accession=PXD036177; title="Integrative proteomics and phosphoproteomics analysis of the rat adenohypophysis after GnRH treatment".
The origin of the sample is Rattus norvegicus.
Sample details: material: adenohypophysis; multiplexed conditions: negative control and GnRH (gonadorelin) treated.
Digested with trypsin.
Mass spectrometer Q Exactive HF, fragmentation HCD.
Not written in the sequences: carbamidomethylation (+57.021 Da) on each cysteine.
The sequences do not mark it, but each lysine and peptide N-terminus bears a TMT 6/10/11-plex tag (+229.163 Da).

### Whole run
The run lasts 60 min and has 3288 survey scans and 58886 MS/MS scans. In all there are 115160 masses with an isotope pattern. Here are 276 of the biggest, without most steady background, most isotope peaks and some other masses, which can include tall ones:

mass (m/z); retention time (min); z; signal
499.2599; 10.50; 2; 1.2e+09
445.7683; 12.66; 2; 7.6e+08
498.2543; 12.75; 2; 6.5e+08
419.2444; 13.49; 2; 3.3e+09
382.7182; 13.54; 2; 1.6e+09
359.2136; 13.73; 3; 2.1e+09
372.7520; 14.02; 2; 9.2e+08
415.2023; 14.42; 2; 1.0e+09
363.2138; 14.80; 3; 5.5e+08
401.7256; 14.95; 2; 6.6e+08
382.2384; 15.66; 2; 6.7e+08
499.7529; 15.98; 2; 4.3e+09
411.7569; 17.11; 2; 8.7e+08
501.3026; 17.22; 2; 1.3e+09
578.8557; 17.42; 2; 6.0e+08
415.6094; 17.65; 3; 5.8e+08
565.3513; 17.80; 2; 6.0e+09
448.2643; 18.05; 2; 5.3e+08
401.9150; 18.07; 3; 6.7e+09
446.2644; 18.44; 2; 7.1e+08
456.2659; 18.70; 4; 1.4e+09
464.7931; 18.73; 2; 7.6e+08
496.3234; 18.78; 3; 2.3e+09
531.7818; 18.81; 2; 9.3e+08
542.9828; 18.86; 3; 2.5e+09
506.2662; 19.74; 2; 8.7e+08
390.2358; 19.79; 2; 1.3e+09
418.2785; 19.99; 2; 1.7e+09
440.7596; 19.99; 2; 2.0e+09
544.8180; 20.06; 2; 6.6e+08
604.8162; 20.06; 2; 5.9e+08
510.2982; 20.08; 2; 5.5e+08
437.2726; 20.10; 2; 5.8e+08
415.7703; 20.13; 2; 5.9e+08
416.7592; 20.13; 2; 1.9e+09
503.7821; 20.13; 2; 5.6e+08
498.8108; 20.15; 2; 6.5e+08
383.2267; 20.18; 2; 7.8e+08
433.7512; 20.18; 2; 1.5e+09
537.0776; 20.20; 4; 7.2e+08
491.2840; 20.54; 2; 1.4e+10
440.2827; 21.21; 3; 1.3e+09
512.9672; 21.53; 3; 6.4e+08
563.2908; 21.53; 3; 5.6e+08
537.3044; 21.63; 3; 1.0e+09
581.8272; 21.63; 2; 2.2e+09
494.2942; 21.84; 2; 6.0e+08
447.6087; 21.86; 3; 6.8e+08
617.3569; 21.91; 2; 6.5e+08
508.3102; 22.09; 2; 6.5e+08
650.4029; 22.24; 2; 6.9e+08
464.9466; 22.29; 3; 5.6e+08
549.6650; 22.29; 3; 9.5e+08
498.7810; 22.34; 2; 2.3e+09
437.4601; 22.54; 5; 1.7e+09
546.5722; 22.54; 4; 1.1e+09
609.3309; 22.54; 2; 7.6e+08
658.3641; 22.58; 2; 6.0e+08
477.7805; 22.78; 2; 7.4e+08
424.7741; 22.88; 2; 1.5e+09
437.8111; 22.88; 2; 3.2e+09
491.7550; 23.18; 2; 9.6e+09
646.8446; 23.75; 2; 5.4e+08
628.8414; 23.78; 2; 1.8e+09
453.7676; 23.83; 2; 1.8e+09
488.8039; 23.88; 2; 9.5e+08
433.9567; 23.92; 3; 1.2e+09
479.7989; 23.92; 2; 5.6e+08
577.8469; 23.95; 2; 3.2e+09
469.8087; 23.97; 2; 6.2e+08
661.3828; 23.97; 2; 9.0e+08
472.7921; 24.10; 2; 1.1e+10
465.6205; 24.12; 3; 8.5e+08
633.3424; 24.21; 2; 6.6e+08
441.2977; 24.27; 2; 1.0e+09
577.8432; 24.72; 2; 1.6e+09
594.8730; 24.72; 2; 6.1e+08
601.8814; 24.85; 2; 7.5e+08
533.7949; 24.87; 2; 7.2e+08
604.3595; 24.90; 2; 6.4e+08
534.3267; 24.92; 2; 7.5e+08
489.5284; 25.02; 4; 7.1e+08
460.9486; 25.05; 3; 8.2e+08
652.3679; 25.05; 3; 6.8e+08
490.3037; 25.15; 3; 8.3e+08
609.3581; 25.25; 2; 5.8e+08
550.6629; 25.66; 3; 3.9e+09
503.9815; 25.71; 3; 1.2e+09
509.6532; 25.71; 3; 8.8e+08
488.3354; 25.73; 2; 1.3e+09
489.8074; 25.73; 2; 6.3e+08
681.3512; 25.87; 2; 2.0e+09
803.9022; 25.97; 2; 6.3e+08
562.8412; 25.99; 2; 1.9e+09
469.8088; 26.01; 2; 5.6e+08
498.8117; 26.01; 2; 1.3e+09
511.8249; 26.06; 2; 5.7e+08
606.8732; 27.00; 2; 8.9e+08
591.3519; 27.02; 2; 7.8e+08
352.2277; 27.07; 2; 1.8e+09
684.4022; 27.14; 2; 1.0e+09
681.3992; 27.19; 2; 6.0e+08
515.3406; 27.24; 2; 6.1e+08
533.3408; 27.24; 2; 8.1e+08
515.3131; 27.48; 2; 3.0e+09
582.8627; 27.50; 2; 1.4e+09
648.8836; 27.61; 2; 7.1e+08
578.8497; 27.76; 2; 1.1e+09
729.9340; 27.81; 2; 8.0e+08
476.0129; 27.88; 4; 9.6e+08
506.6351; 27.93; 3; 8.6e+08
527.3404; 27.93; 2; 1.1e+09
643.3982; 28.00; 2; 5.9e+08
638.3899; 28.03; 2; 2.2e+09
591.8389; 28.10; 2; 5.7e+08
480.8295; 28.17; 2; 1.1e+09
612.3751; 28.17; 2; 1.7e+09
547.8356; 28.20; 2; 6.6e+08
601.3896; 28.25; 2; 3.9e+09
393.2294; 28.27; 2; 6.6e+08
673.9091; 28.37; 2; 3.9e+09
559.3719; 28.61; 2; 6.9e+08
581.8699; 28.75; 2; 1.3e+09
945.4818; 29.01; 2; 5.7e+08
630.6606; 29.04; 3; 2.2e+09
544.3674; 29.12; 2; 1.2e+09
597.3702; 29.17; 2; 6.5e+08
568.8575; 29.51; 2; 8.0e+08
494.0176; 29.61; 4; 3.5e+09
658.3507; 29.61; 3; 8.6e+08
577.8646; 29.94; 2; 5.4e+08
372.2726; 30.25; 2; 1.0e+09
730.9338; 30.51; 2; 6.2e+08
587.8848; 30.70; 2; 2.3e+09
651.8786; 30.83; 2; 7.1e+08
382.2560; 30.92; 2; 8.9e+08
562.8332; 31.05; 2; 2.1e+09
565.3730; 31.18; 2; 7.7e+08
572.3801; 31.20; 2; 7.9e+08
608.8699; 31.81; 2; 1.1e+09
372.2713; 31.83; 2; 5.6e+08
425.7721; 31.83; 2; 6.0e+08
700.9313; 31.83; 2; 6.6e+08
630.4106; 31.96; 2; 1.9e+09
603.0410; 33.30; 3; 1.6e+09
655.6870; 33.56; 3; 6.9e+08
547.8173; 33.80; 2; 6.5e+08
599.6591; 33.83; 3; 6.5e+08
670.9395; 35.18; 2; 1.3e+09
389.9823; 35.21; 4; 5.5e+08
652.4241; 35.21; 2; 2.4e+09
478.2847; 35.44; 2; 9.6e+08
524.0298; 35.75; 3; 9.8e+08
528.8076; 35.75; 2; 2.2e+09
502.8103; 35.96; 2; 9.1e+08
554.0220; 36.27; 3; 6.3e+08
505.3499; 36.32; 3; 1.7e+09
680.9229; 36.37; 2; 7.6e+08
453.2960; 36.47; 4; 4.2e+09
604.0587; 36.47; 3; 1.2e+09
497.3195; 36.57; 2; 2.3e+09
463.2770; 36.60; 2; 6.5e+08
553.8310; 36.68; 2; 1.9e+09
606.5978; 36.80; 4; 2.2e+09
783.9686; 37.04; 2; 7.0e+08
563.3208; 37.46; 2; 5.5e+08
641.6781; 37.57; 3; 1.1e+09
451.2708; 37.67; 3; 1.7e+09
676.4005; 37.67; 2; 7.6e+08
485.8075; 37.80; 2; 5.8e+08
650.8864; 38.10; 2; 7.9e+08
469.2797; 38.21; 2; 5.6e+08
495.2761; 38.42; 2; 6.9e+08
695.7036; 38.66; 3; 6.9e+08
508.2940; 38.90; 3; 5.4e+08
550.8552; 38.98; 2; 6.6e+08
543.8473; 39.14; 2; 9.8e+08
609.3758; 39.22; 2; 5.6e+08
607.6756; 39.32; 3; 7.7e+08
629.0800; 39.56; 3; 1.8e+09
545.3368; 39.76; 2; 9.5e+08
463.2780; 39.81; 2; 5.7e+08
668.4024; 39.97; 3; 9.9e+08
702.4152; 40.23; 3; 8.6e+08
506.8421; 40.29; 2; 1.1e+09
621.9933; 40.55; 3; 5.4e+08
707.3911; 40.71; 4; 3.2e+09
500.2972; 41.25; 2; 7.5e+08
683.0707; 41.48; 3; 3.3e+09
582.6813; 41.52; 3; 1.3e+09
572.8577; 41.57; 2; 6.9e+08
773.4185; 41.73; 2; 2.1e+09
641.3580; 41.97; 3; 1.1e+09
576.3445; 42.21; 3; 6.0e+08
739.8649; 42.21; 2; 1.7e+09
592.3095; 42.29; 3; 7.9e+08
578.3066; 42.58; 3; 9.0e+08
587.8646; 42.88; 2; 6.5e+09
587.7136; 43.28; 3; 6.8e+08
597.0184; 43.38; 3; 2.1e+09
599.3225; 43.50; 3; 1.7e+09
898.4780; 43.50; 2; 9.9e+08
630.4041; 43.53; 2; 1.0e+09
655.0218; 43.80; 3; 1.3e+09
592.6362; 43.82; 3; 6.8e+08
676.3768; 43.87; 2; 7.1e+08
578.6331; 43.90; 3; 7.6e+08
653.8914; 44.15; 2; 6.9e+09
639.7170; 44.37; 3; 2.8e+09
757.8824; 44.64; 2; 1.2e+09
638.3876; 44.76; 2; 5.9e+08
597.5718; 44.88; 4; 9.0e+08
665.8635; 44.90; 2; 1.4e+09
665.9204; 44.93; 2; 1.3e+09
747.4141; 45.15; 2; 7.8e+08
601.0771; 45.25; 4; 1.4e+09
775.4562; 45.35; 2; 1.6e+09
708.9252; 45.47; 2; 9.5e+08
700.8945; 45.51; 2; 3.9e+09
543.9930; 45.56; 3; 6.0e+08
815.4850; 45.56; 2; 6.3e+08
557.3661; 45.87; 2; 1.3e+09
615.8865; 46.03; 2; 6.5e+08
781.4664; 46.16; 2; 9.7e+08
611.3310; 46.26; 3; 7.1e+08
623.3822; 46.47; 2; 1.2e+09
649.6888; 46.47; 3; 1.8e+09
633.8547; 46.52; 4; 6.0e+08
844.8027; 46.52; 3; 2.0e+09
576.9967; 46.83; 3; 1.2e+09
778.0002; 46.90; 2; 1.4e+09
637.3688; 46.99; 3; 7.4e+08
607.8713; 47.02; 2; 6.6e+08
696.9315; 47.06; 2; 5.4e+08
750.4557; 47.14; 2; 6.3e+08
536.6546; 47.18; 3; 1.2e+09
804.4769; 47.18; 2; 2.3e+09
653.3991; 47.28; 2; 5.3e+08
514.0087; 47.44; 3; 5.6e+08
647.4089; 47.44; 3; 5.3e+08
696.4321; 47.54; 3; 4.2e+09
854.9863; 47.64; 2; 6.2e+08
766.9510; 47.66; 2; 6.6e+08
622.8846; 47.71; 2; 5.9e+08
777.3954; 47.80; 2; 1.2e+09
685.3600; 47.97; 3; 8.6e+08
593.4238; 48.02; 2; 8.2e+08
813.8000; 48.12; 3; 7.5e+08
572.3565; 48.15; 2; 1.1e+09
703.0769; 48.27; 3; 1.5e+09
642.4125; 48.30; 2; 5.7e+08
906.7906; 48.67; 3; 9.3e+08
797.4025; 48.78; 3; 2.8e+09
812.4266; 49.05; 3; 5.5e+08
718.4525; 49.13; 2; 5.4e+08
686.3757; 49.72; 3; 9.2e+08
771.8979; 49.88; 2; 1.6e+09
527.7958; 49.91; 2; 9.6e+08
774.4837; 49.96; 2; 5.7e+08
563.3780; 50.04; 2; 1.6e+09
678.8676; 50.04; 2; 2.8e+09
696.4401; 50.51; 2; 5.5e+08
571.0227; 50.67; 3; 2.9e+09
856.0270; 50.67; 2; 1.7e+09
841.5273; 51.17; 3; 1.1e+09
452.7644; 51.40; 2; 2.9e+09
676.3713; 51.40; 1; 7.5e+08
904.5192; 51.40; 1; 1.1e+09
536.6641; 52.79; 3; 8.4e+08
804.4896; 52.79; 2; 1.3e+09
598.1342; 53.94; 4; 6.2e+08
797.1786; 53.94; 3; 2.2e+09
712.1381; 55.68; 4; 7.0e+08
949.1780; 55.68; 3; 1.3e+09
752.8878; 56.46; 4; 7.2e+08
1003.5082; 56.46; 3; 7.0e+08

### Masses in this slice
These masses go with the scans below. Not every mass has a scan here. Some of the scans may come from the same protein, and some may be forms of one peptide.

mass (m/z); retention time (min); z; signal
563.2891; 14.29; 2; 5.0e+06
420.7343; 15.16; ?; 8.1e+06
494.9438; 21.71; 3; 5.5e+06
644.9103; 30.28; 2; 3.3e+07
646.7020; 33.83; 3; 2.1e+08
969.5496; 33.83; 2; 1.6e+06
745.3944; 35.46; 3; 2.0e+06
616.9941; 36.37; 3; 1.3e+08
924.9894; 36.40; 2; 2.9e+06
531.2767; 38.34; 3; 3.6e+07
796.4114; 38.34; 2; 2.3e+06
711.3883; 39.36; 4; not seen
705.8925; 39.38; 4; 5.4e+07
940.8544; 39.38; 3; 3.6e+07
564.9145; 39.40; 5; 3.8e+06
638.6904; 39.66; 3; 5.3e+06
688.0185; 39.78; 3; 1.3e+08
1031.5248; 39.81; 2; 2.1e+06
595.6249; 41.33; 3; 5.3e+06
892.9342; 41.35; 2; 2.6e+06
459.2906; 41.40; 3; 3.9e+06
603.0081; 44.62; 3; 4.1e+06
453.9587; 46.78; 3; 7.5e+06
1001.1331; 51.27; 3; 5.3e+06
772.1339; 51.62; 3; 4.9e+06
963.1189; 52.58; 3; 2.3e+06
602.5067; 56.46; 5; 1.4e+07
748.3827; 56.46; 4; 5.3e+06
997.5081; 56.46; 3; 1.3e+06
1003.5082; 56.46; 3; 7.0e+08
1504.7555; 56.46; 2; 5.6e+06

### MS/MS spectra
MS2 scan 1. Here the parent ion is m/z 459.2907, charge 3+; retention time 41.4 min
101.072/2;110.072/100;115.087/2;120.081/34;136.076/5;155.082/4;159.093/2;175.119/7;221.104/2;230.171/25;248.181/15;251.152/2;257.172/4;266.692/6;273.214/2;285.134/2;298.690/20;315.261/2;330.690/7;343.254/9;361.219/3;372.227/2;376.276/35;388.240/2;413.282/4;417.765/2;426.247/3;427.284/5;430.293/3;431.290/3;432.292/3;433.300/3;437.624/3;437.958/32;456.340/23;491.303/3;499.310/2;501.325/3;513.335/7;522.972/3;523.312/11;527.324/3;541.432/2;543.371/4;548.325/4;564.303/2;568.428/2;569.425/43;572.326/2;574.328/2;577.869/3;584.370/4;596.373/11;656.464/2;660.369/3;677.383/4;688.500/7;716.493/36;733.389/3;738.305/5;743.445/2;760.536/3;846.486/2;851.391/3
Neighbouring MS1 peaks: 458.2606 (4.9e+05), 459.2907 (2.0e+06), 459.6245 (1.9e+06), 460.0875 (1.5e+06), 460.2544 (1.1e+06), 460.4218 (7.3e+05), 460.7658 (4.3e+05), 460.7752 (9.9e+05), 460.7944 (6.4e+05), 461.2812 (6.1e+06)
Peptide candidates:
- LILFHM[+15.9949]K	confident, 99%
Source protein: Endoplasmic reticulum resident protein 44 (Erp44, A6KJF6)
Identified fragments: 110.072 is imm. H, 120.081 is imm. F, 230.171 is intact tag, 285.134 is internal-FH, 298.690 is y3-CH4SO 2+, 315.261 is a1, 330.690 is y3 2+, 343.254 is b1, 376.276 is y1, 427.284 is b5 2+, 437.958 is parent-CH4SO 3+, 456.340 is b2, 523.312 is y2, 541.432 is a3, 569.425 is b3, 596.373 is y3-CH4SO, 660.369 is y3, 688.500 is a4, 716.493 is b4, 743.445 is y4-CH4SO

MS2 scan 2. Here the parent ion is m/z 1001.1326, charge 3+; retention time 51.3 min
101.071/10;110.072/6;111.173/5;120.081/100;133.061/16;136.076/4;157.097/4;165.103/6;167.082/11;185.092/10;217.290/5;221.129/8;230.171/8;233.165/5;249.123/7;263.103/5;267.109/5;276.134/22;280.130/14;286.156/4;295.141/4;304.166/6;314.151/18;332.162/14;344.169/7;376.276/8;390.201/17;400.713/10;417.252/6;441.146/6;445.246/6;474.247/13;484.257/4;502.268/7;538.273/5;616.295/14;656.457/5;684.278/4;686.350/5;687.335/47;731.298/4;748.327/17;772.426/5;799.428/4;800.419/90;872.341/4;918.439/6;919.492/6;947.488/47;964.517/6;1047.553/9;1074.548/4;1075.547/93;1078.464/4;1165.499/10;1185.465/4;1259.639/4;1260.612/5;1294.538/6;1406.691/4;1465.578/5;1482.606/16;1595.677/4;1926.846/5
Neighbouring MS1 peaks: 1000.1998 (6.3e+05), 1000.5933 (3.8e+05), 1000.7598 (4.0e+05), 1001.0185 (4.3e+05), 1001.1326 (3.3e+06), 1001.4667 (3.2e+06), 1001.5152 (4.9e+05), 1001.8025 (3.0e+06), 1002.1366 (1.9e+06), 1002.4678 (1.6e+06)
Peptide candidates:
- CPEALFQPSFLGMESCGIHETTFN	confident, 99%
Source protein: Actin, cytoplasmic 2 (Actg1, P63259) (or a close relative)
Identified fragments: 101.071 is imm. Q, 110.072 is imm. H, 120.081 is imm. F, 133.061 is y1, 157.097 is internal-PS-CO, 167.082 is internal-PS-H2O, 185.092 is internal-PS, 221.129 is internal-TF-CO, 230.171 is intact tag, 249.123 is internal-TF, 263.103 is y2-NH3, 267.109 is internal-HE, 276.134 is internal-FQ, 280.130 is y2, 314.151 is internal-PSF-H2O, 332.162 is internal-PSF, 390.201 is b1, 445.246 is internal-PSFL, 502.268 is internal-PSFLG, 616.295 is b3, 686.350 is internal-PEALFQ, 687.335 is b4, 731.298 is y6-NH3, 748.327 is y6, 772.426 is a5, 800.419 is b5, 918.439 is y8, 919.492 is a6, 947.488 is b6, 1047.553 is a7, 1075.547 is b7, 1078.464 is y9, 1165.499 is y10, 1259.639 is b9, 1294.538 is y11, 1406.691 is b10, 1465.578 is y13-NH3, 1482.606 is y13, 1595.677 is y14, 1926.846 is y17

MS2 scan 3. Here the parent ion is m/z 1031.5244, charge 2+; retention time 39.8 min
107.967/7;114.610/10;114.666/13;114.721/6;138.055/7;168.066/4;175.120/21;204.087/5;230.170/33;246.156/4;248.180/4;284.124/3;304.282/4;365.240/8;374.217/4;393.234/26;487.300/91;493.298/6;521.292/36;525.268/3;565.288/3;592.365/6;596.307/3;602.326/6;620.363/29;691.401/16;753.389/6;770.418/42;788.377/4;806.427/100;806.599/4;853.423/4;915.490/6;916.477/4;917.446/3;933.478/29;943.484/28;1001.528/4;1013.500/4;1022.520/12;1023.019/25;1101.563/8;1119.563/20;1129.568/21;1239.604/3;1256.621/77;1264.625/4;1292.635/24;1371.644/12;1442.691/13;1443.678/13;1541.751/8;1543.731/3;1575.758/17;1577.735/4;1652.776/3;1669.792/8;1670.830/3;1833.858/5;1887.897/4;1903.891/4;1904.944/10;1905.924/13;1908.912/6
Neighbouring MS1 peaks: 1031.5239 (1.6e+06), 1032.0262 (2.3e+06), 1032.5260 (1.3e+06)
Peptide candidates:
- YQVADHWYPADLQAR	confident, 99%
Source protein: Glutathione S-transferase theta-2 (Gstt2, P30713)
Identified fragments: 175.120 is y1, 230.170 is intact tag, 246.156 is y2, 284.124 is internal-PAD, 365.240 is a1, 374.217 is y3, 393.234 is b1, 487.300 is y4, 493.298 is a2, 521.292 is b2, 525.268 is internal-PADLQ, 565.288 is b7 2+, 592.365 is a3, 596.307 is internal-PADLQA, 602.326 is y5, 620.363 is b3, 691.401 is b4, 753.389 is y7-NH3, 770.418 is y7, 788.377 is b11 2+, 806.427 is b5, 915.490 is a6, 933.478 is y8, 943.484 is b6, 1022.520 is parent-H2O 2+, 1023.019 is parent-NH3 2+, 1101.563 is y9-H2O, 1119.563 is y9, 1129.568 is b7, 1239.604 is y10-NH3, 1256.621 is y10, 1292.635 is b8, 1371.644 is y11, 1442.691 is y12, 1443.678 is b10-NH3, 1541.751 is y13, 1575.758 is b11, 1652.776 is y14-NH3, 1669.792 is y14, 1670.830 is b12-H2O

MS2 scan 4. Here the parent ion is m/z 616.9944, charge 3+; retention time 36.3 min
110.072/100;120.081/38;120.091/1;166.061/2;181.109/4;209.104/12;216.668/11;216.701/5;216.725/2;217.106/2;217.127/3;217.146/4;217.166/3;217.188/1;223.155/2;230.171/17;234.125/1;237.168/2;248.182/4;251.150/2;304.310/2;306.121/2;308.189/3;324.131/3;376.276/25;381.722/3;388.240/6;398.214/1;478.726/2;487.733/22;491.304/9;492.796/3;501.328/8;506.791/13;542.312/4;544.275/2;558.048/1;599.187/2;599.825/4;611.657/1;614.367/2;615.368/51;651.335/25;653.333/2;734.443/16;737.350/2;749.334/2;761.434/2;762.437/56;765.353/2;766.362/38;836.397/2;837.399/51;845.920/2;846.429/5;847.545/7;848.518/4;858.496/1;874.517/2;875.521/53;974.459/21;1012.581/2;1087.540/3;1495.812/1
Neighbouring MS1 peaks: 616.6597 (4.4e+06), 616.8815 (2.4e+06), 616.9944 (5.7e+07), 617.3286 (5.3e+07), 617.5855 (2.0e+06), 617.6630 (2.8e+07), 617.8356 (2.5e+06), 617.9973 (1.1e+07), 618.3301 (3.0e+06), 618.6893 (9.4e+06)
Peptide candidates:
- GTINFLHADCDK	confident, 99%
Source protein: Endoplasmic reticulum resident protein 44 (Erp44, A6KJF6)
Identified fragments: 110.072 is imm. H, 120.081 is imm. F, 181.109 is internal-HA-CO, 209.104 is internal-HA, 223.155 is internal-LH-CO, 230.171 is intact tag, 251.150 is internal-LH, 324.131 is internal-HAD, 376.276 is y1, 388.240 is b2, 478.726 is y6-H2O 2+, 487.733 is y6 2+, 491.304 is y2, 501.328 is b3, 506.791 is b7 2+, 542.312 is b8 2+, 544.275 is y7 2+, 599.825 is b9 2+, 615.368 is b4, 651.335 is y3, 734.443 is a5, 737.350 is b11 2+, 749.334 is y4-NH3, 762.437 is b5, 766.362 is y4, 837.399 is y5, 858.496 is b6-NH3, 875.521 is b6, 974.459 is y6, 1012.581 is b7, 1087.540 is y7

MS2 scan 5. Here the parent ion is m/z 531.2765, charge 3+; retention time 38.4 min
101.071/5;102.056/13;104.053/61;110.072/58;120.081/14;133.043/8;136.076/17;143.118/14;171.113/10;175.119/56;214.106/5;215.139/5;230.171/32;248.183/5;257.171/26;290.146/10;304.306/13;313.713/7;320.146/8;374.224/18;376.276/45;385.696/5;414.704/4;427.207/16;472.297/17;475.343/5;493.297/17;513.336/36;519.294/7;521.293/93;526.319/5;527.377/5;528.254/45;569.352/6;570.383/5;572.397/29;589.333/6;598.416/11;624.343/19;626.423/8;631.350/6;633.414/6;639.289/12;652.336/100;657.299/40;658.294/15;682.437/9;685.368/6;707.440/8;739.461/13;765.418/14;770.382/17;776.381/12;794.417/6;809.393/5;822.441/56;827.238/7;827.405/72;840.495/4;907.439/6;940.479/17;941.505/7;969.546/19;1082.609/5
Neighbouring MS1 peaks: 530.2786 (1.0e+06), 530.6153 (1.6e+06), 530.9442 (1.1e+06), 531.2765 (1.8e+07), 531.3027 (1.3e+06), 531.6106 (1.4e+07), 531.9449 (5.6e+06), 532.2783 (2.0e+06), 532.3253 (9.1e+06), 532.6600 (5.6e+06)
Peptide candidates:
- GSFMLGLETHDR	confident, 99%
Source protein: COP9 signalosome complex subunit 5 (Cops5, F7EUU4)
Identified fragments: 102.056 is imm. E, 104.053 is imm. M, 110.072 is imm. H, 120.081 is imm. F, 143.118 is internal-LG-CO, 171.113 is internal-LG, 175.119 is y1, 214.106 is y3 2+, 230.171 is intact tag, 290.146 is y2, 320.146 is y5-H2O 2+, 374.224 is b2, 385.696 is y6 2+, 427.207 is y3, 493.297 is a3, 521.293 is b3, 528.254 is y4, 624.343 is a4, 639.289 is y5-H2O, 652.336 is b4, 657.299 is y5, 765.418 is b5, 770.382 is y6, 809.393 is y7-H2O, 822.441 is b6, 827.405 is y7, 940.479 is y8

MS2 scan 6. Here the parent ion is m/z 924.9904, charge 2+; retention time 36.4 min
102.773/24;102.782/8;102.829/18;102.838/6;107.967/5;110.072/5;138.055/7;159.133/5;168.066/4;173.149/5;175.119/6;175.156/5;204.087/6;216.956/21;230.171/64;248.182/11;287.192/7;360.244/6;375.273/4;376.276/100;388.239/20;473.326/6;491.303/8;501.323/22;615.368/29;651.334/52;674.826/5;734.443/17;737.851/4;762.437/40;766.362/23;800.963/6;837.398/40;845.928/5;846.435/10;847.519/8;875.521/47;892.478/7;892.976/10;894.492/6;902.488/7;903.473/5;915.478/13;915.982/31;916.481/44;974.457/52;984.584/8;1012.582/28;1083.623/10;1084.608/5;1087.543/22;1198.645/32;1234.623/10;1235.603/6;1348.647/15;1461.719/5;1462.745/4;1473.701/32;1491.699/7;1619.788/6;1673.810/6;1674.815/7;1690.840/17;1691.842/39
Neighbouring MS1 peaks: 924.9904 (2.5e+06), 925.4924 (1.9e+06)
Same neutral mass as scan 4, in a different charge state and at about the same time. Recurring here: that scan's b7, y1, y2, y3, y4, y5, y6 and y7.
Peptide candidates:
- GTINFLHADCDK	confident, 99%
Source protein: Endoplasmic reticulum resident protein 44 (Erp44, A6KJF6)
Identified fragments: 110.072 is imm. H, 230.171 is intact tag, 287.192 is b1, 360.244 is a2, 376.276 is y1, 388.239 is b2, 473.326 is a3, 491.303 is y2, 501.323 is b3, 615.368 is b4, 651.334 is y3, 674.826 is y9 2+, 734.443 is a5, 762.437 is b5, 766.362 is y4, 837.398 is y5, 847.519 is a6, 875.521 is b6, 915.982 is parent-H2O 2+, 916.481 is parent-NH3 2+, 974.457 is y6, 984.584 is a7, 1012.582 is b7, 1083.623 is b8, 1087.543 is y7, 1198.645 is b9, 1348.647 is y9, 1473.701 is b11

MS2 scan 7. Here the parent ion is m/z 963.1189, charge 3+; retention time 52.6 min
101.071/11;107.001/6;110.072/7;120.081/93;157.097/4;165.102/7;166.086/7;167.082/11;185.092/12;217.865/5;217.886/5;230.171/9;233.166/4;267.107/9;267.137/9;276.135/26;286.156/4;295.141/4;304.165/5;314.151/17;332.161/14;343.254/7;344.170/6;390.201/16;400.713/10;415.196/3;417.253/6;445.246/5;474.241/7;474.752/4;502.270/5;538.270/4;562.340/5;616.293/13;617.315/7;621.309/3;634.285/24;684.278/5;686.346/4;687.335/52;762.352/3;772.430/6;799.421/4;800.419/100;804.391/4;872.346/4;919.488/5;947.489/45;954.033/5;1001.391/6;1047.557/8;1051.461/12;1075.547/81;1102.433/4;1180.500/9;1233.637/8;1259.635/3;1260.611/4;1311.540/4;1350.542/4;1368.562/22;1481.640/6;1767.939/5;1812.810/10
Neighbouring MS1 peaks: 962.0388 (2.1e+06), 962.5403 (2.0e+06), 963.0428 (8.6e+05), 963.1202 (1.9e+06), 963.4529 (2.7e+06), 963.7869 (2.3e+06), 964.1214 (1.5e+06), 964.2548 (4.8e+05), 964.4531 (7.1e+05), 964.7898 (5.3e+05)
Compared with scan 2, the neutral mass is about 114.04 Da lighter. The peaks in common include scan 2's b1, b3, b4, b5, b6, b7 and b9. Shifted by that mass: scan 2's y2 to 166.086 (y1 here), y6 to 634.285 (y5 here), y8 to 804.391 (y7 here), y10 to 1051.461 (y9 here), y11 to 1180.500 (y10 here).
Peptide candidates:
- CPEALFQPSFLGMESCGIHETTF	confident, 99%
Source protein: Actin, cytoplasmic 2 (Actg1, P63259) (or a close relative)
Identified fragments: 101.071 is imm. Q, 110.072 is imm. H, 120.081 is imm. F, 157.097 is internal-PS-CO, 166.086 is y1, 167.082 is internal-PS-H2O, 185.092 is internal-PS, 230.171 is intact tag, 267.137 is y2, 276.135 is internal-FQ, 314.151 is internal-PSF-H2O, 332.161 is internal-PSF, 390.201 is b1, 445.246 is internal-PSFL, 502.270 is internal-PSFLG, 616.293 is b3, 634.285 is y5, 687.335 is b4, 772.430 is a5, 800.419 is b5, 804.391 is y7, 919.488 is a6, 947.489 is b6, 1047.557 is a7, 1051.461 is y9, 1075.547 is b7, 1180.500 is y10, 1259.635 is b9, 1311.540 is y11, 1350.542 is y12-H2O, 1368.562 is y12, 1481.640 is y13, 1812.810 is y16

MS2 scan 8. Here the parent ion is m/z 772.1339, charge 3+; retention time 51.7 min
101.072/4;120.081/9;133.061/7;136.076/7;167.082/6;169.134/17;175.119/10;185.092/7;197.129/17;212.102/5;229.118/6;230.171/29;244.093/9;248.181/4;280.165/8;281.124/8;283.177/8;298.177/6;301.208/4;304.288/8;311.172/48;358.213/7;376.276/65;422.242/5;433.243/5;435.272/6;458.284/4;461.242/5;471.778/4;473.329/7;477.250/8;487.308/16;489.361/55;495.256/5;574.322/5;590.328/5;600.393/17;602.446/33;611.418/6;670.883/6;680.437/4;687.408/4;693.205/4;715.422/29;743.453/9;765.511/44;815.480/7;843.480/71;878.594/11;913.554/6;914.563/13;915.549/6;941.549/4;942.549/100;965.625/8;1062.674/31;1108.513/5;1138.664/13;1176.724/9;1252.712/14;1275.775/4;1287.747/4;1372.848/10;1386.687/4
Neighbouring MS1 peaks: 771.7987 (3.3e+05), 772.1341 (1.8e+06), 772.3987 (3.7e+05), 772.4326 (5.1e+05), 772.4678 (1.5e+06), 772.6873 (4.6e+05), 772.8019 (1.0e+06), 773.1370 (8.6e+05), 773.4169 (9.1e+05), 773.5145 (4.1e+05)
Peptide candidates:
- GTVLDQVPVNPSLYLIK	confident, 99%
Source protein: Spindlin-1 (Spin1, Q4V8J7)
Identified fragments: 101.072 is imm. Q, 136.076 is imm. Y, 167.082 is internal-PS-H2O, 169.134 is internal-VP-CO, 185.092 is internal-PS, 197.129 is internal-VP, 212.102 is internal-NP, 229.118 is internal-LD, 230.171 is intact tag, 244.093 is internal-DQ, 280.165 is internal-PSL-H2O, 298.177 is internal-PSL, 311.172 is internal-PVN, 376.276 is y1, 461.242 is internal-PSLY, 487.308 is b3, 489.361 is y2, 495.256 is internal-PVNPS, 574.322 is internal-PSLYL, 600.393 is b4, 602.446 is y3, 687.408 is internal-PSLYLI, 715.422 is b5, 765.511 is y4, 815.480 is a6, 843.480 is b6, 878.594 is y5, 942.549 is b7, 965.625 is y6, 1062.674 is y7, 1138.664 is b9, 1176.724 is y8, 1252.712 is b10, 1372.848 is y10

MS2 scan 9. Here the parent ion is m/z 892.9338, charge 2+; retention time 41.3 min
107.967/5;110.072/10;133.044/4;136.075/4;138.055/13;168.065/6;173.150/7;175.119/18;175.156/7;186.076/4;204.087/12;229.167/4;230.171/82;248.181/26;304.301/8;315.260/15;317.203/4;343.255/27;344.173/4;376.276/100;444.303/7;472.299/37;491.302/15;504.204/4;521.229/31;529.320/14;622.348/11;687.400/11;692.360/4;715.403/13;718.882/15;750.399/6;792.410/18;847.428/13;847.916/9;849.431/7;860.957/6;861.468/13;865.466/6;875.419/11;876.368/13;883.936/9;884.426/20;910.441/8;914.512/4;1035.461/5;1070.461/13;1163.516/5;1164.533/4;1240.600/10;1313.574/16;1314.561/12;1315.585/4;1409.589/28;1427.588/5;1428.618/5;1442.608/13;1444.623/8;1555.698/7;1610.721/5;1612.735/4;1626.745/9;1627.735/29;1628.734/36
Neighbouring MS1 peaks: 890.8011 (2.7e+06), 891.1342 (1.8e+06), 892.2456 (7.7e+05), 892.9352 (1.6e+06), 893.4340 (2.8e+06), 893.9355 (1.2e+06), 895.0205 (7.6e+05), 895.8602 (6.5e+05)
Peptide candidates:
- LEGWCCQMDK	confident, 99%
Source protein: Disks large-associated protein 4 (Dlgap4, P97839)
Identified fragments: 133.044 is imm. C(cam), 230.171 is intact tag, 315.260 is a1, 343.255 is b1, 376.276 is y1, 444.303 is a2, 472.299 is b2, 491.302 is y2, 529.320 is b3, 622.348 is y3, 687.400 is a4, 715.403 is b4, 750.399 is y4, 875.419 is b5, 883.936 is parent-H2O 2+, 884.426 is parent-NH3 2+, 910.441 is y5, 1035.461 is b6, 1070.461 is y6, 1163.516 is b7, 1313.574 is y8, 1409.589 is b9, 1442.608 is y9

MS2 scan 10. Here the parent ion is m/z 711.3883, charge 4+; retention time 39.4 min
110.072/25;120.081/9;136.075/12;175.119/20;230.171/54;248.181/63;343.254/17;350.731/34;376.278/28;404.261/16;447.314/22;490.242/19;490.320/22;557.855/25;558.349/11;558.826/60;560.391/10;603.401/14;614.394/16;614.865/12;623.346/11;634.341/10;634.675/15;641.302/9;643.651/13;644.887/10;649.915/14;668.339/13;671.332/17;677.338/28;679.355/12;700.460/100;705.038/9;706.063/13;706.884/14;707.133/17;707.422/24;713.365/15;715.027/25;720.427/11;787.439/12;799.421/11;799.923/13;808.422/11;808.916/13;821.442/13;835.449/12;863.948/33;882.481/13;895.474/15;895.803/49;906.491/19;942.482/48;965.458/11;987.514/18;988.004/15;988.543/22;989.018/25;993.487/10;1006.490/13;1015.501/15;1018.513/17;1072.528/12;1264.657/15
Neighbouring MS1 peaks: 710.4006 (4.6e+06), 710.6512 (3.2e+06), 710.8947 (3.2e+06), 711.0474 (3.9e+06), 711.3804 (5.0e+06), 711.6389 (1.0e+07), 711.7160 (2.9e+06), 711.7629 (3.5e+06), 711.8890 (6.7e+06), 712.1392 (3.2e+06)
Peptide candidates:
- GYKPPDEGPSEYQTIPLNK + a sodium ion in place of a proton (+21.982 Da) (site open)	tentative, 40%
- something unlisted	tentative, 60%
Source protein: COP9 signalosome complex subunit 5 (Cops5, F7EUU4), if the peptide is right
Identified fragments: 136.075 is imm. Y, 230.171 is intact tag, 350.731 is y4 2+, 376.278 is y1, 404.261 is b3 2+, 490.320 is y2, 558.826 is b6 2+, 603.401 is y3, 623.346 is b7 2+, 700.460 is y4, 706.884 is parent-H2O 4+, 707.133 is parent-NH3 4+, 799.421 is y12 2+, 799.923 is y12 2+ 13C, 863.948 is y13 2+, 1006.490 is b14-H2O 2+, 1015.501 is b14 2+, 1018.513 is y16 2+

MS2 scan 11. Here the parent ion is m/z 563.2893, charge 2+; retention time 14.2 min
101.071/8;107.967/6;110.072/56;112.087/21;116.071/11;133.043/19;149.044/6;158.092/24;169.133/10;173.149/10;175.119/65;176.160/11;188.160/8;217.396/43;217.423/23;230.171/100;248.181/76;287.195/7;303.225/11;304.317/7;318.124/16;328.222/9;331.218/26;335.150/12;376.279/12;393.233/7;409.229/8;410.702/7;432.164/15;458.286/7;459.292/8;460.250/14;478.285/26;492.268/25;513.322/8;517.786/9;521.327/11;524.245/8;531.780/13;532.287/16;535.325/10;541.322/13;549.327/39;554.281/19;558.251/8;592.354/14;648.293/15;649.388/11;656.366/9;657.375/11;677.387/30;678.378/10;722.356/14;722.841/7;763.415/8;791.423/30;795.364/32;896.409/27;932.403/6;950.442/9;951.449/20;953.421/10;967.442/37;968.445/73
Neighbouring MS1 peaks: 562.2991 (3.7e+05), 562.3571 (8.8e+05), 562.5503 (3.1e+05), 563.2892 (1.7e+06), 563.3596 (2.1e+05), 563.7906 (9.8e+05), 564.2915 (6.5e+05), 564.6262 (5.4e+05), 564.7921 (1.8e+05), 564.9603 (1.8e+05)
Peptide candidates:
- TFAQNCR	confident, 99%
Source protein: F-box/LRR-repeat protein 20 (Fbxl20, Q9QZH7)
Identified fragments: 101.071 is imm. Q, 112.087 is imm. R-NH3, 133.043 is imm. C(cam), 158.092 is y1-NH3, 175.119 is y1, 230.171 is intact tag, 303.225 is a1, 318.124 is y2-NH3, 331.218 is b1, 335.150 is y2, 432.164 is y3-NH3, 478.285 is b2, 521.327 is a3, 549.327 is b3, 554.281 is parent-H2O 2+, 648.293 is y5, 649.388 is a4, 677.387 is b4, 791.423 is b5, 795.364 is y6, 951.449 is b6

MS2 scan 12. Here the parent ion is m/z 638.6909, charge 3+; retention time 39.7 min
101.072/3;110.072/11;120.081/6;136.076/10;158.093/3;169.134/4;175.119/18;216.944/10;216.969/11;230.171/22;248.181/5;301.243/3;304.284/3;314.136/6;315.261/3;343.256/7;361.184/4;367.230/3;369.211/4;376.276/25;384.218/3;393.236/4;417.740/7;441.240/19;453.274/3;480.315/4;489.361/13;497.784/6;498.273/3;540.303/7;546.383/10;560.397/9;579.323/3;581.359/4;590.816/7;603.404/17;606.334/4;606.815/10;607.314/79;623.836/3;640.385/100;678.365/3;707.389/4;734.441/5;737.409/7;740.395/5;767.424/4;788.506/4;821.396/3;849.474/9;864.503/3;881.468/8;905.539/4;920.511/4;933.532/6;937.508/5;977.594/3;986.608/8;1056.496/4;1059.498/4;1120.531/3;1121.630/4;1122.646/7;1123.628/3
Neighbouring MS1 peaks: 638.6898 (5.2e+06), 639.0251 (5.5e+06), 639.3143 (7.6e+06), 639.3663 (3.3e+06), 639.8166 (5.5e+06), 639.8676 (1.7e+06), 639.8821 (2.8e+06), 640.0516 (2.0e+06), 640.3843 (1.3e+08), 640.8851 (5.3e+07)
Peptide candidates:
- HTLGENIADMGGLK	confident, 98%
Source protein: Endothelin-converting enzyme-like 1 (Ecel1, Q9JHL3)
Identified fragments: 110.072 is imm. H, 230.171 is intact tag, 367.230 is b1, 376.276 is y1, 384.218 is b5 2+, 441.240 is b6 2+, 489.361 is y2, 497.784 is b7 2+, 546.383 is y3, 581.359 is b3, 590.816 is b9 2+, 603.404 is y4, 734.441 is y5, 767.424 is b5, 849.474 is y6, 881.468 is b6, 920.511 is y7

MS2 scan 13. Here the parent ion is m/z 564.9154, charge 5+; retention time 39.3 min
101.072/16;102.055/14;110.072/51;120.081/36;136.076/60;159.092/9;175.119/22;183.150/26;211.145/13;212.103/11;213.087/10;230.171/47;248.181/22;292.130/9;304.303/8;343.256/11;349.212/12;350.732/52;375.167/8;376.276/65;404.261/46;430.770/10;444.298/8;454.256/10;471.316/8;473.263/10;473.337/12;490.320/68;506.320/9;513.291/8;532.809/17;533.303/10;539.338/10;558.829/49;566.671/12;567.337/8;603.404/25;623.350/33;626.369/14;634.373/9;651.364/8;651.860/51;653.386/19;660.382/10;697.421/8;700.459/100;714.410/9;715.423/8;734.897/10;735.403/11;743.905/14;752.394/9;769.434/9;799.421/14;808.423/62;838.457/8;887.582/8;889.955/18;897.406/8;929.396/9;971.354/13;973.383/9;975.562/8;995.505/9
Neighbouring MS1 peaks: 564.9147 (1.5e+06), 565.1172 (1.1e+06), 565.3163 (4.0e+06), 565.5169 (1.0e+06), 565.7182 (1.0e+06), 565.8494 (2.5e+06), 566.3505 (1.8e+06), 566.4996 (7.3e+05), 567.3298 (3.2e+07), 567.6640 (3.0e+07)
Peptide candidates:
- GYKPPDEGPSEYQTIPLNK	confident, 99%
Source protein: COP9 signalosome complex subunit 5 (Cops5, F7EUU4)
Identified fragments: 101.072 is imm. Q, 102.055 is imm. E, 136.076 is imm. Y, 183.150 is internal-IP-CO, 211.145 is internal-IP, 213.087 is internal-PD, 230.171 is intact tag, 292.130 is internal-YQ, 350.732 is y4 2+, 376.276 is y1, 404.261 is b3 2+, 490.320 is y2, 558.829 is b6 2+, 603.404 is y3, 623.350 is b7 2+, 651.860 is b8 2+, 700.459 is y4, 734.897 is b10-H2O 2+, 735.403 is b10-H2O 2+ 13C, 743.905 is b10 2+, 799.421 is b11-H2O 2+, 808.423 is b11 2+, 889.955 is b12 2+, 995.505 is b14-H2O 2+

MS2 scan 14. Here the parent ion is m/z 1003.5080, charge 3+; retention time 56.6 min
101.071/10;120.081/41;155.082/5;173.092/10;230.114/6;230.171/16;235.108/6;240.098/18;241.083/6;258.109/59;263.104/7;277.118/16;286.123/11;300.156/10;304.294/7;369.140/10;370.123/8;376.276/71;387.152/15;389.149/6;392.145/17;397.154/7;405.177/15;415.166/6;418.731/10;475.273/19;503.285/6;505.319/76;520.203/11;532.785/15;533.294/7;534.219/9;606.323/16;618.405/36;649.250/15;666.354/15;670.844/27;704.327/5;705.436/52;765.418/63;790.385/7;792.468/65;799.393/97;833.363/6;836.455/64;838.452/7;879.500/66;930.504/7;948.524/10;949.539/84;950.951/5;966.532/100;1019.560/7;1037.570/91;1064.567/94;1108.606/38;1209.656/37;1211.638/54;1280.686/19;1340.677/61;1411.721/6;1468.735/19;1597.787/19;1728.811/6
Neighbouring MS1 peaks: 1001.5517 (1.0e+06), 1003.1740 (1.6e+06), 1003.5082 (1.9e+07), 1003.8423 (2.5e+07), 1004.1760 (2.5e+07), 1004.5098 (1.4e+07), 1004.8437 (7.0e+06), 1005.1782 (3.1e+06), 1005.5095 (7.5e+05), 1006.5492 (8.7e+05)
Peptide candidates:
- LCYVALDFEQEMATAASSSSLEK	confident, 99%
Source protein: Actin, cytoplasmic 2 (Actg1, P63259) (or a close relative)
Identified fragments: 101.071 is imm. Q, 120.081 is imm. F, 155.082 is internal-AT-H2O, 173.092 is internal-AT, 230.114 is internal-AAS, 230.171 is intact tag, 235.108 is internal-DF-CO, 240.098 is internal-EQ-H2O, 258.109 is internal-EQ, 263.104 is internal-DF, 277.118 is internal-FE, 300.156 is internal-ALD, 369.140 is internal-EQE-H2O, 376.276 is y1, 387.152 is internal-EQE, 389.149 is internal-QEM, 392.145 is internal-DFE, 405.177 is internal-FEQ, 503.285 is b2, 505.319 is y2, 520.203 is internal-DFEQ, 534.219 is internal-FEQE, 618.405 is y3, 666.354 is b3, 705.436 is y4, 765.418 is b4, 792.468 is y5, 836.455 is b5, 879.500 is y6, 948.524 is y7-H2O, 949.539 is b6, 966.532 is y7, 1019.560 is y8-H2O, 1037.570 is y8, 1064.567 is b7, 1108.606 is y9, 1209.656 is y10, 1211.638 is b8, 1280.686 is y11, 1340.677 is b9, 1411.721 is y12, 1468.735 is b10, 1597.787 is b11, 1728.811 is b12

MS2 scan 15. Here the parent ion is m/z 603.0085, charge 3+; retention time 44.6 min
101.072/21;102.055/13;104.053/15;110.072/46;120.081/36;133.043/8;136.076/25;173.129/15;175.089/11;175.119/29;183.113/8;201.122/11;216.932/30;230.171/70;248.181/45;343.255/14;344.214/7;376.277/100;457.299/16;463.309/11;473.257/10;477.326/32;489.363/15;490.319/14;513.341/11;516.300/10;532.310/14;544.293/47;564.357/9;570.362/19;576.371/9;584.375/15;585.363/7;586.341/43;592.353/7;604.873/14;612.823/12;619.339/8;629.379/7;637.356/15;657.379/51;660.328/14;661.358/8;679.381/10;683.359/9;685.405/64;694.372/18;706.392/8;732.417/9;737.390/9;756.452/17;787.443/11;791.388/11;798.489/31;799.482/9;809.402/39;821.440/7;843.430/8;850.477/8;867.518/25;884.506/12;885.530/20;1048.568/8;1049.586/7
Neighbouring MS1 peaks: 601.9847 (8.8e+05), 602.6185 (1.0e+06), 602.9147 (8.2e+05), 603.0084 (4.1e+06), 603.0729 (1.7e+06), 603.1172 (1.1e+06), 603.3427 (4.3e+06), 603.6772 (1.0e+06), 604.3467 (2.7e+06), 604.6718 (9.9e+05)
Peptide candidates:
- NIEVLSLN[+0.9840]GCTK	confident, 99%
Source protein: F-box/LRR-repeat protein 20 (Fbxl20, Q9QZH7)
Identified fragments: 102.055 is imm. E, 133.043 is imm. C(cam), 230.171 is intact tag, 344.214 is b1, 376.277 is y1, 457.299 is b2, 477.326 is y2, 586.341 is b3, 619.339 is y3-H2O, 637.356 is y3, 685.405 is b4, 694.372 is y4, 732.417 is y11 2+, 791.388 is y5-H2O, 798.489 is b5, 809.402 is y5, 867.518 is b6-H2O, 885.530 is b6

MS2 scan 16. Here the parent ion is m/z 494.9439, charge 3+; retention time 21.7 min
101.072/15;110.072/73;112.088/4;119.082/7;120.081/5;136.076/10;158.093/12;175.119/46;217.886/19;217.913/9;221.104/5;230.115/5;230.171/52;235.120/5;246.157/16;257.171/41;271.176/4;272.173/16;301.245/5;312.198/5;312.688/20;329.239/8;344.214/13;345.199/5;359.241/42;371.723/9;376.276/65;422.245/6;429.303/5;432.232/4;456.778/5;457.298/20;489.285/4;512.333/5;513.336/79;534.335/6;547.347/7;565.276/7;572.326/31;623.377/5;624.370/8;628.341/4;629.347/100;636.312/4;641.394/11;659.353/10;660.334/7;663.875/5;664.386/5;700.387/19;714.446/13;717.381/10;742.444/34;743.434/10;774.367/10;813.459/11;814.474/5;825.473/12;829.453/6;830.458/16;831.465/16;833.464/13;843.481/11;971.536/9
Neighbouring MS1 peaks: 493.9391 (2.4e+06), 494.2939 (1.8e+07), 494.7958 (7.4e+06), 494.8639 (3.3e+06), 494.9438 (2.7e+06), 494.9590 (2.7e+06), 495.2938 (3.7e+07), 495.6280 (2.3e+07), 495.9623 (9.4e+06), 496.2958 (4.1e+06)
Peptide candidates:
- DSPMNPVHK	leaning, 75%
- something unlisted	doubtful, 25%
Source protein: Endothelin-converting enzyme-like 1 (Ecel1, Q9JHL3), if the peptide is right
Identified fragments: 110.072 is imm. H, 230.171 is intact tag, 257.171 is y2 2+, 345.199 is b1, 376.276 is y1, 432.232 is b2, 513.336 is y2, 774.367 is b5

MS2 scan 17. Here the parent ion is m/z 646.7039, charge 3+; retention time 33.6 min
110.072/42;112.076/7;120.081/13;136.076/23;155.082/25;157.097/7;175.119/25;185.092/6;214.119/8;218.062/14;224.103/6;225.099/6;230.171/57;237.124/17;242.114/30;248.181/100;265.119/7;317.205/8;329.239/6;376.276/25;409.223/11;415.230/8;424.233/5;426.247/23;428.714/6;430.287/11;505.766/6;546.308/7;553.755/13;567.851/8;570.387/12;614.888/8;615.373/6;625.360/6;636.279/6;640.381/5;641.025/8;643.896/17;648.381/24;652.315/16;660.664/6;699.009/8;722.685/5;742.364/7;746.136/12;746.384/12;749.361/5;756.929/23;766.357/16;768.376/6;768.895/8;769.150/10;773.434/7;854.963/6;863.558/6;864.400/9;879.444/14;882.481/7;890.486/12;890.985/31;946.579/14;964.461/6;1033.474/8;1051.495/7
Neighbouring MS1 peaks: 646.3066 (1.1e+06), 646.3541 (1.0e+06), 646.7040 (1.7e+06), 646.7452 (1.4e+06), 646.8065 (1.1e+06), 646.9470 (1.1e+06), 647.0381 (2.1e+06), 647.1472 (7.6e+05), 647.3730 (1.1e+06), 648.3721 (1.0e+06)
Peptide candidates:
- YSGDNLIYKPPGR	confident, 99%
Source protein: Endoplasmic reticulum resident protein 44 (Erp44, A6KJF6)
Identified fragments: 136.076 is imm. Y, 175.119 is y1, 230.171 is intact tag, 409.223 is y4-NH3, 426.247 is y4, 641.025 is parent-NH3 3+, 643.896 is y9 2+, 652.315 is b4, 756.929 is b9 2+, 766.357 is b5, 773.434 is y12 2+, 879.444 is b6

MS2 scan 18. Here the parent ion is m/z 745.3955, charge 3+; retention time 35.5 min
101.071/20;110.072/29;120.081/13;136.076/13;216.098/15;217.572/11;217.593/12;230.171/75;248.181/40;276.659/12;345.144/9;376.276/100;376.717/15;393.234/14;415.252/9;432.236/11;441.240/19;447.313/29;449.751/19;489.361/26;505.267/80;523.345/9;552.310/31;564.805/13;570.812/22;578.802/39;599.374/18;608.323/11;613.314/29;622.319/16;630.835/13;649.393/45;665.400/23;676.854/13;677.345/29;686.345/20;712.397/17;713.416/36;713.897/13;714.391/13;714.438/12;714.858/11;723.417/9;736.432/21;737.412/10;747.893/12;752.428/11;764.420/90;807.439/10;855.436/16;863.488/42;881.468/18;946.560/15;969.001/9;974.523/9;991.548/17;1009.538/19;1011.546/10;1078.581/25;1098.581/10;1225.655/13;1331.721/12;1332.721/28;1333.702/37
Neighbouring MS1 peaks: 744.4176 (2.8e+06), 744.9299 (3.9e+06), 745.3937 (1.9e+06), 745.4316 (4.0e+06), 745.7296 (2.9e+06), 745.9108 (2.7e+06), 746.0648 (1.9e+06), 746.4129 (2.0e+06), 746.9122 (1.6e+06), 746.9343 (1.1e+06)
Peptide candidates:
- GQHLSEQFSQVN[+0.9840]CLK	confident, 99%
Source protein: Glutathione S-transferase theta-2 (Gstt2, P30713)
Identified fragments: 101.071 is imm. Q, 110.072 is imm. H, 120.081 is imm. F, 216.098 is internal-SQ, 230.171 is intact tag, 276.659 is b3 2+, 345.144 is internal-SEQ, 376.276 is y1, 376.717 is b5 2+, 415.252 is b2, 432.236 is b6-H2O 2+, 441.240 is b6 2+, 489.361 is y2, 505.267 is b7 2+, 552.310 is b3, 578.802 is b8 2+, 622.319 is b9 2+, 649.393 is y3, 665.400 is b4, 686.345 is b10 2+, 752.428 is b5, 764.420 is y4, 863.488 is y5, 881.468 is b6, 974.523 is y6-NH3, 991.548 is y6, 1009.538 is b7, 1078.581 is y7, 1225.655 is y8

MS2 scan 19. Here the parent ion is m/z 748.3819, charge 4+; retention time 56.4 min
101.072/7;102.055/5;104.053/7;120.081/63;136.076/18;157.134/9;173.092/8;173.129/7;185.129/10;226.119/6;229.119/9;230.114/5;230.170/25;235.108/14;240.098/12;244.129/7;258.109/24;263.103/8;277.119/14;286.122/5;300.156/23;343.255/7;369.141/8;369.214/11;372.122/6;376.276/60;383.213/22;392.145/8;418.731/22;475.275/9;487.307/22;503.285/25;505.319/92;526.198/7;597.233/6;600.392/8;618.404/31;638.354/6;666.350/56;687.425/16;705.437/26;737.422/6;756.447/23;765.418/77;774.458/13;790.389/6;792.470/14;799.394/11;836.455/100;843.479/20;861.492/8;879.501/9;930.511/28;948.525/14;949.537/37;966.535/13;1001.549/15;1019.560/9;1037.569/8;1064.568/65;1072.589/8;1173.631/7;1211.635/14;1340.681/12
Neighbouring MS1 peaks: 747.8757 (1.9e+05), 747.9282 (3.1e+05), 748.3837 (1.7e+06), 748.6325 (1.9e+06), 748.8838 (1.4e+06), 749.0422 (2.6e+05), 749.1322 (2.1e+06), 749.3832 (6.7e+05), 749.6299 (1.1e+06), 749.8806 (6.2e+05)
Peptide candidates: no peptide assigned

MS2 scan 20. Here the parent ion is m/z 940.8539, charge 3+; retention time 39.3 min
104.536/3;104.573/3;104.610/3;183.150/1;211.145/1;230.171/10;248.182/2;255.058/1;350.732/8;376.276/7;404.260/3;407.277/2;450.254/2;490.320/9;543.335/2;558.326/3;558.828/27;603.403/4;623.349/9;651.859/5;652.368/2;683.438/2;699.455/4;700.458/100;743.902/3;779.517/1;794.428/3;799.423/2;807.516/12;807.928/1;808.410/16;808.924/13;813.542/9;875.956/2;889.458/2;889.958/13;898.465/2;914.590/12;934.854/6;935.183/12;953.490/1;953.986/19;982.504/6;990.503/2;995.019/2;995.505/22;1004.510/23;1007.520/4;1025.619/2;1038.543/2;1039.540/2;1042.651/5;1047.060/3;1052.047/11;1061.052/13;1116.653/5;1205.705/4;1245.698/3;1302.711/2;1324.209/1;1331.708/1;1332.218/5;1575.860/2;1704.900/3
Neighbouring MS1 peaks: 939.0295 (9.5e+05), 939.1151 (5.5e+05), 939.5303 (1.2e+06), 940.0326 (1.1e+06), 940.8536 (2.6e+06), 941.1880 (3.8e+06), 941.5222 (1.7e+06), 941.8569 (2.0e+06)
Same neutral mass as scan 13, in a different charge state and at about the same time. Shared peaks include that scan's b8 2+, b10 2+, b12 2+, y1, y2, y3, y4 and y4 2+.
Peptide candidates:
- GYKPPDEGPSEYQTIPLNK	confident, 99%
Source protein: COP9 signalosome complex subunit 5 (Cops5, F7EUU4)
Identified fragments: 183.150 is internal-IP-CO, 211.145 is internal-IP, 230.171 is intact tag, 350.732 is y4 2+, 376.276 is y1, 404.260 is b3 2+, 407.277 is y5 2+, 450.254 is b2, 490.320 is y2, 558.828 is b6 2+, 603.403 is y3, 623.349 is b7 2+, 651.859 is b8 2+, 683.438 is y4-NH3, 700.458 is y4, 743.902 is b10 2+, 779.517 is a3, 799.423 is b11-H2O 2+, 807.516 is b3, 813.542 is y5, 889.958 is b12 2+, 914.590 is y6, 934.854 is parent-H2O 3+, 935.183 is parent-NH3 3+, 953.986 is b13 2+, 995.505 is b14-H2O 2+, 1004.510 is b14 2+, 1007.520 is y16 2+, 1025.619 is y7-NH3, 1042.651 is y7, 1052.047 is b15-H2O 2+, 1061.052 is b15 2+, 1116.653 is b6, 1205.705 is y8, 1245.698 is b7, 1302.711 is b8, 1575.860 is y12, 1704.900 is y13

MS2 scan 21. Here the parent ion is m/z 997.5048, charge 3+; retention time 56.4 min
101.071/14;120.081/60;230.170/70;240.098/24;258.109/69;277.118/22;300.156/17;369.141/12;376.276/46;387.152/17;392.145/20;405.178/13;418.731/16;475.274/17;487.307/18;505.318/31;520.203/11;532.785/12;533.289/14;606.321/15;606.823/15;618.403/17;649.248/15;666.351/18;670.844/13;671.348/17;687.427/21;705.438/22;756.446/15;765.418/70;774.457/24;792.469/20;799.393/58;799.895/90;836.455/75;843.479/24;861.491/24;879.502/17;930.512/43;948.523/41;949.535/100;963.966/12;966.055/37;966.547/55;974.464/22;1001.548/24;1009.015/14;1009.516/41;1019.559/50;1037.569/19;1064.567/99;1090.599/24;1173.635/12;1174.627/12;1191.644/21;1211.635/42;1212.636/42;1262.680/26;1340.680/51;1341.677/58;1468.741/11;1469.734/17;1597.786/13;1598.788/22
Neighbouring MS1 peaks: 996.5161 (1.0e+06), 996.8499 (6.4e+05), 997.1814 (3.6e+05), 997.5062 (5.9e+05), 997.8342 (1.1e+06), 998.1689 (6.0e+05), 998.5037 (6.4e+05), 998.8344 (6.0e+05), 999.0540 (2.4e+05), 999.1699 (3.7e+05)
Peptide candidates: unassigned

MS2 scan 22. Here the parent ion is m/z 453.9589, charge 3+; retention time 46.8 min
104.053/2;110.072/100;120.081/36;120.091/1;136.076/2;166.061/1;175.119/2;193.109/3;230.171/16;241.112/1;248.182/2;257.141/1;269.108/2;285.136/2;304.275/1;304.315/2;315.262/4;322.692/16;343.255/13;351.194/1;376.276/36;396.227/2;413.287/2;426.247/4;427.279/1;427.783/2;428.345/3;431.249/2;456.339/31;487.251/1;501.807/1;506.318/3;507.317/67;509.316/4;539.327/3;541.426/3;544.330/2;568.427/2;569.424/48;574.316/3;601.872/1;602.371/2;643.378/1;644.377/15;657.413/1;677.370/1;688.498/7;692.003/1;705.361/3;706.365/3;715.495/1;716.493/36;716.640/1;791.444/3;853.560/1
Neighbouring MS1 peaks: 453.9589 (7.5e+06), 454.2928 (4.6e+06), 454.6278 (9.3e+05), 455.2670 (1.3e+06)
Compared with scan 1, the neutral mass is about 16.00 Da lighter. Recurring here: that scan's b1, b2, b3, b4, b5 2+ and y1. Moved by the same mass, divided by the ion's charge: that scan's y2 to 507.317, y3 to 644.377, y3 2+ to 322.692.
Peptide candidates:
- LILFHMK	confident, 99%
Source protein: Endoplasmic reticulum resident protein 44 (Erp44, A6KJF6)
Identified fragments: 104.053 is imm. M, 110.072 is imm. H, 120.081 is imm. F, 230.171 is intact tag, 241.112 is internal-HM-CO, 257.141 is internal-FH-CO, 269.108 is internal-HM, 285.136 is internal-FH, 315.262 is a1, 322.692 is y3 2+, 343.255 is b1, 376.276 is y1, 396.227 is y4 2+, 427.279 is b5 2+, 428.345 is a2, 456.339 is b2, 507.317 is y2, 509.316 is y6 2+, 541.426 is a3, 569.424 is b3, 644.377 is y3, 688.498 is a4, 716.493 is b4, 791.444 is y4, 853.560 is b5

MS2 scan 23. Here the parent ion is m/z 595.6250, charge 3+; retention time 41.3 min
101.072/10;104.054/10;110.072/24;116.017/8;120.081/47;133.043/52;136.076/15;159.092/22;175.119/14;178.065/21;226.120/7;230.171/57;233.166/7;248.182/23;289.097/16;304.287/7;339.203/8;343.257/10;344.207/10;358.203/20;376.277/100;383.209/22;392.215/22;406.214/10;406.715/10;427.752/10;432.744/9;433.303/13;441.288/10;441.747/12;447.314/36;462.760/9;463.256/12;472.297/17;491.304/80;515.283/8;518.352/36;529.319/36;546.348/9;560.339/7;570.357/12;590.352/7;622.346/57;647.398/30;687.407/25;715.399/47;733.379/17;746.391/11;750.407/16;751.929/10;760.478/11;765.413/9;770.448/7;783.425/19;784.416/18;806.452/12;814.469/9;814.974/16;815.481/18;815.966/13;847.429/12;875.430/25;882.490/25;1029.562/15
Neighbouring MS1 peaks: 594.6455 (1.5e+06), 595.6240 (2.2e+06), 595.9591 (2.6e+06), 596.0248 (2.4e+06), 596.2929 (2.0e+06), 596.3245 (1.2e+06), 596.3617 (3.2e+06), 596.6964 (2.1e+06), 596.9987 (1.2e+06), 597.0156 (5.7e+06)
The same neutral mass as scan 9, at another charge and at about the same time. Recurring here: that scan's b2, b3, b4, b5, y1, y2, y3 and y4.
Peptide candidates:
- LEGWCCQMDK	confident, 99%
Source protein: Disks large-associated protein 4 (Dlgap4, P97839)
Identified fragments: 101.072 is imm. Q, 104.054 is imm. M, 133.043 is imm. C(cam), 159.092 is imm. W, 230.171 is intact tag, 343.257 is b1, 376.277 is y1, 472.297 is b2, 491.304 is y2, 529.319 is b3, 622.346 is y3, 687.407 is a4, 715.399 is b4, 733.379 is y4-NH3, 750.407 is y4, 875.430 is b5

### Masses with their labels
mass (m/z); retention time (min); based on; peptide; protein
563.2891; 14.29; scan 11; TFAQNCR; Fbxl20
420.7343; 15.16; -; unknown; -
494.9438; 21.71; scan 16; DSPMNPVHK (uncertain); Ecel1, if the peptide is right
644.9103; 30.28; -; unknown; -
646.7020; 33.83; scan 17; YSGDNLIYKPPGR; Erp44
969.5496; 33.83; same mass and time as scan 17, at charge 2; YSGDNLIYKPPGR; Erp44
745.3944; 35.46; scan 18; GQHLSEQFSQVN[+0.9840]CLK; Gstt2
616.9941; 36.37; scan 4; GTINFLHADCDK; Erp44
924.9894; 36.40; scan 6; GTINFLHADCDK; Erp44
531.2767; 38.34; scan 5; GSFMLGLETHDR; Cops5
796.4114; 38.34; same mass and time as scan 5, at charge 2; GSFMLGLETHDR; Cops5
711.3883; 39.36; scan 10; GYKPPDEGPSEYQTIPLNK + a sodium ion in place of a proton (+21.982 Da) (site open) (only a guess); Cops5, if the peptide is right
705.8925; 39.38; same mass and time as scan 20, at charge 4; GYKPPDEGPSEYQTIPLNK; Cops5
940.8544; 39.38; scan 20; GYKPPDEGPSEYQTIPLNK; Cops5
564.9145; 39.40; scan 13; GYKPPDEGPSEYQTIPLNK; Cops5
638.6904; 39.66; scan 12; HTLGENIADMGGLK; Ecel1
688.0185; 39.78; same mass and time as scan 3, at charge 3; YQVADHWYPADLQAR; Gstt2
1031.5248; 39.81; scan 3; YQVADHWYPADLQAR; Gstt2
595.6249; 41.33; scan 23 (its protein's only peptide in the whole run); LEGWCCQMDK; Dlgap4 (rests on one peptide)
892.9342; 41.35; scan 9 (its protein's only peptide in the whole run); LEGWCCQMDK; Dlgap4 (rests on one peptide)
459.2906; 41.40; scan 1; LILFHM[+15.9949]K; Erp44
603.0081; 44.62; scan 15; NIEVLSLN[+0.9840]GCTK; Fbxl20
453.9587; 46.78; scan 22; LILFHMK; Erp44
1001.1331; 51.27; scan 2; CPEALFQPSFLGMESCGIHETTFN; Actg1 (or a close relative)
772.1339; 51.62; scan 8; GTVLDQVPVNPSLYLIK; Spin1
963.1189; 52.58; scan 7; CPEALFQPSFLGMESCGIHETTF; Actg1 (or a close relative)
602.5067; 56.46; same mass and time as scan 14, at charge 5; LCYVALDFEQEMATAASSSSLEK; Actg1 (or a close relative)
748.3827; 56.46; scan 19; unknown; -
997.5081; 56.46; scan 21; unknown; -
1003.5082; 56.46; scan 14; LCYVALDFEQEMATAASSSSLEK; Actg1 (or a close relative)
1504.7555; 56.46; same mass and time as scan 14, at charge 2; LCYVALDFEQEMATAASSSSLEK; Actg1 (or a close relative)

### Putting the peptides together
- Scans 1, 4, 6, 17 and 22: 3 peptides of Endoplasmic reticulum resident protein 44 (Erp44, A6KJF6). These scans cover residues 204-216, 264-270 and 292-303 of its 406 residues.
- Scans 2, 7 and 14: 3 peptides of Actin, cytoplasmic 2 (Actg1, P63259). These scans cover residues 216-238 and 257-280 of its 375 residues. Each could also come from a close relative.
- Scans 3 and 18: 2 peptides of Glutathione S-transferase theta-2 (Gstt2, P30713). These scans cover residues 38-52 and 78-92 of its 244 residues.
- Scans 5, 13 and 20: 2 peptides of COP9 signalosome complex subunit 5 (Cops5, F7EUU4). These scans cover residues 247-265 and 338-349 of its 389 residues. Scan 10 may belong here too.
- Scans 11 and 15: 2 peptides of F-box/LRR-repeat protein 20 (Fbxl20, Q9QZH7). These scans cover residues 111-129 of its 276 residues.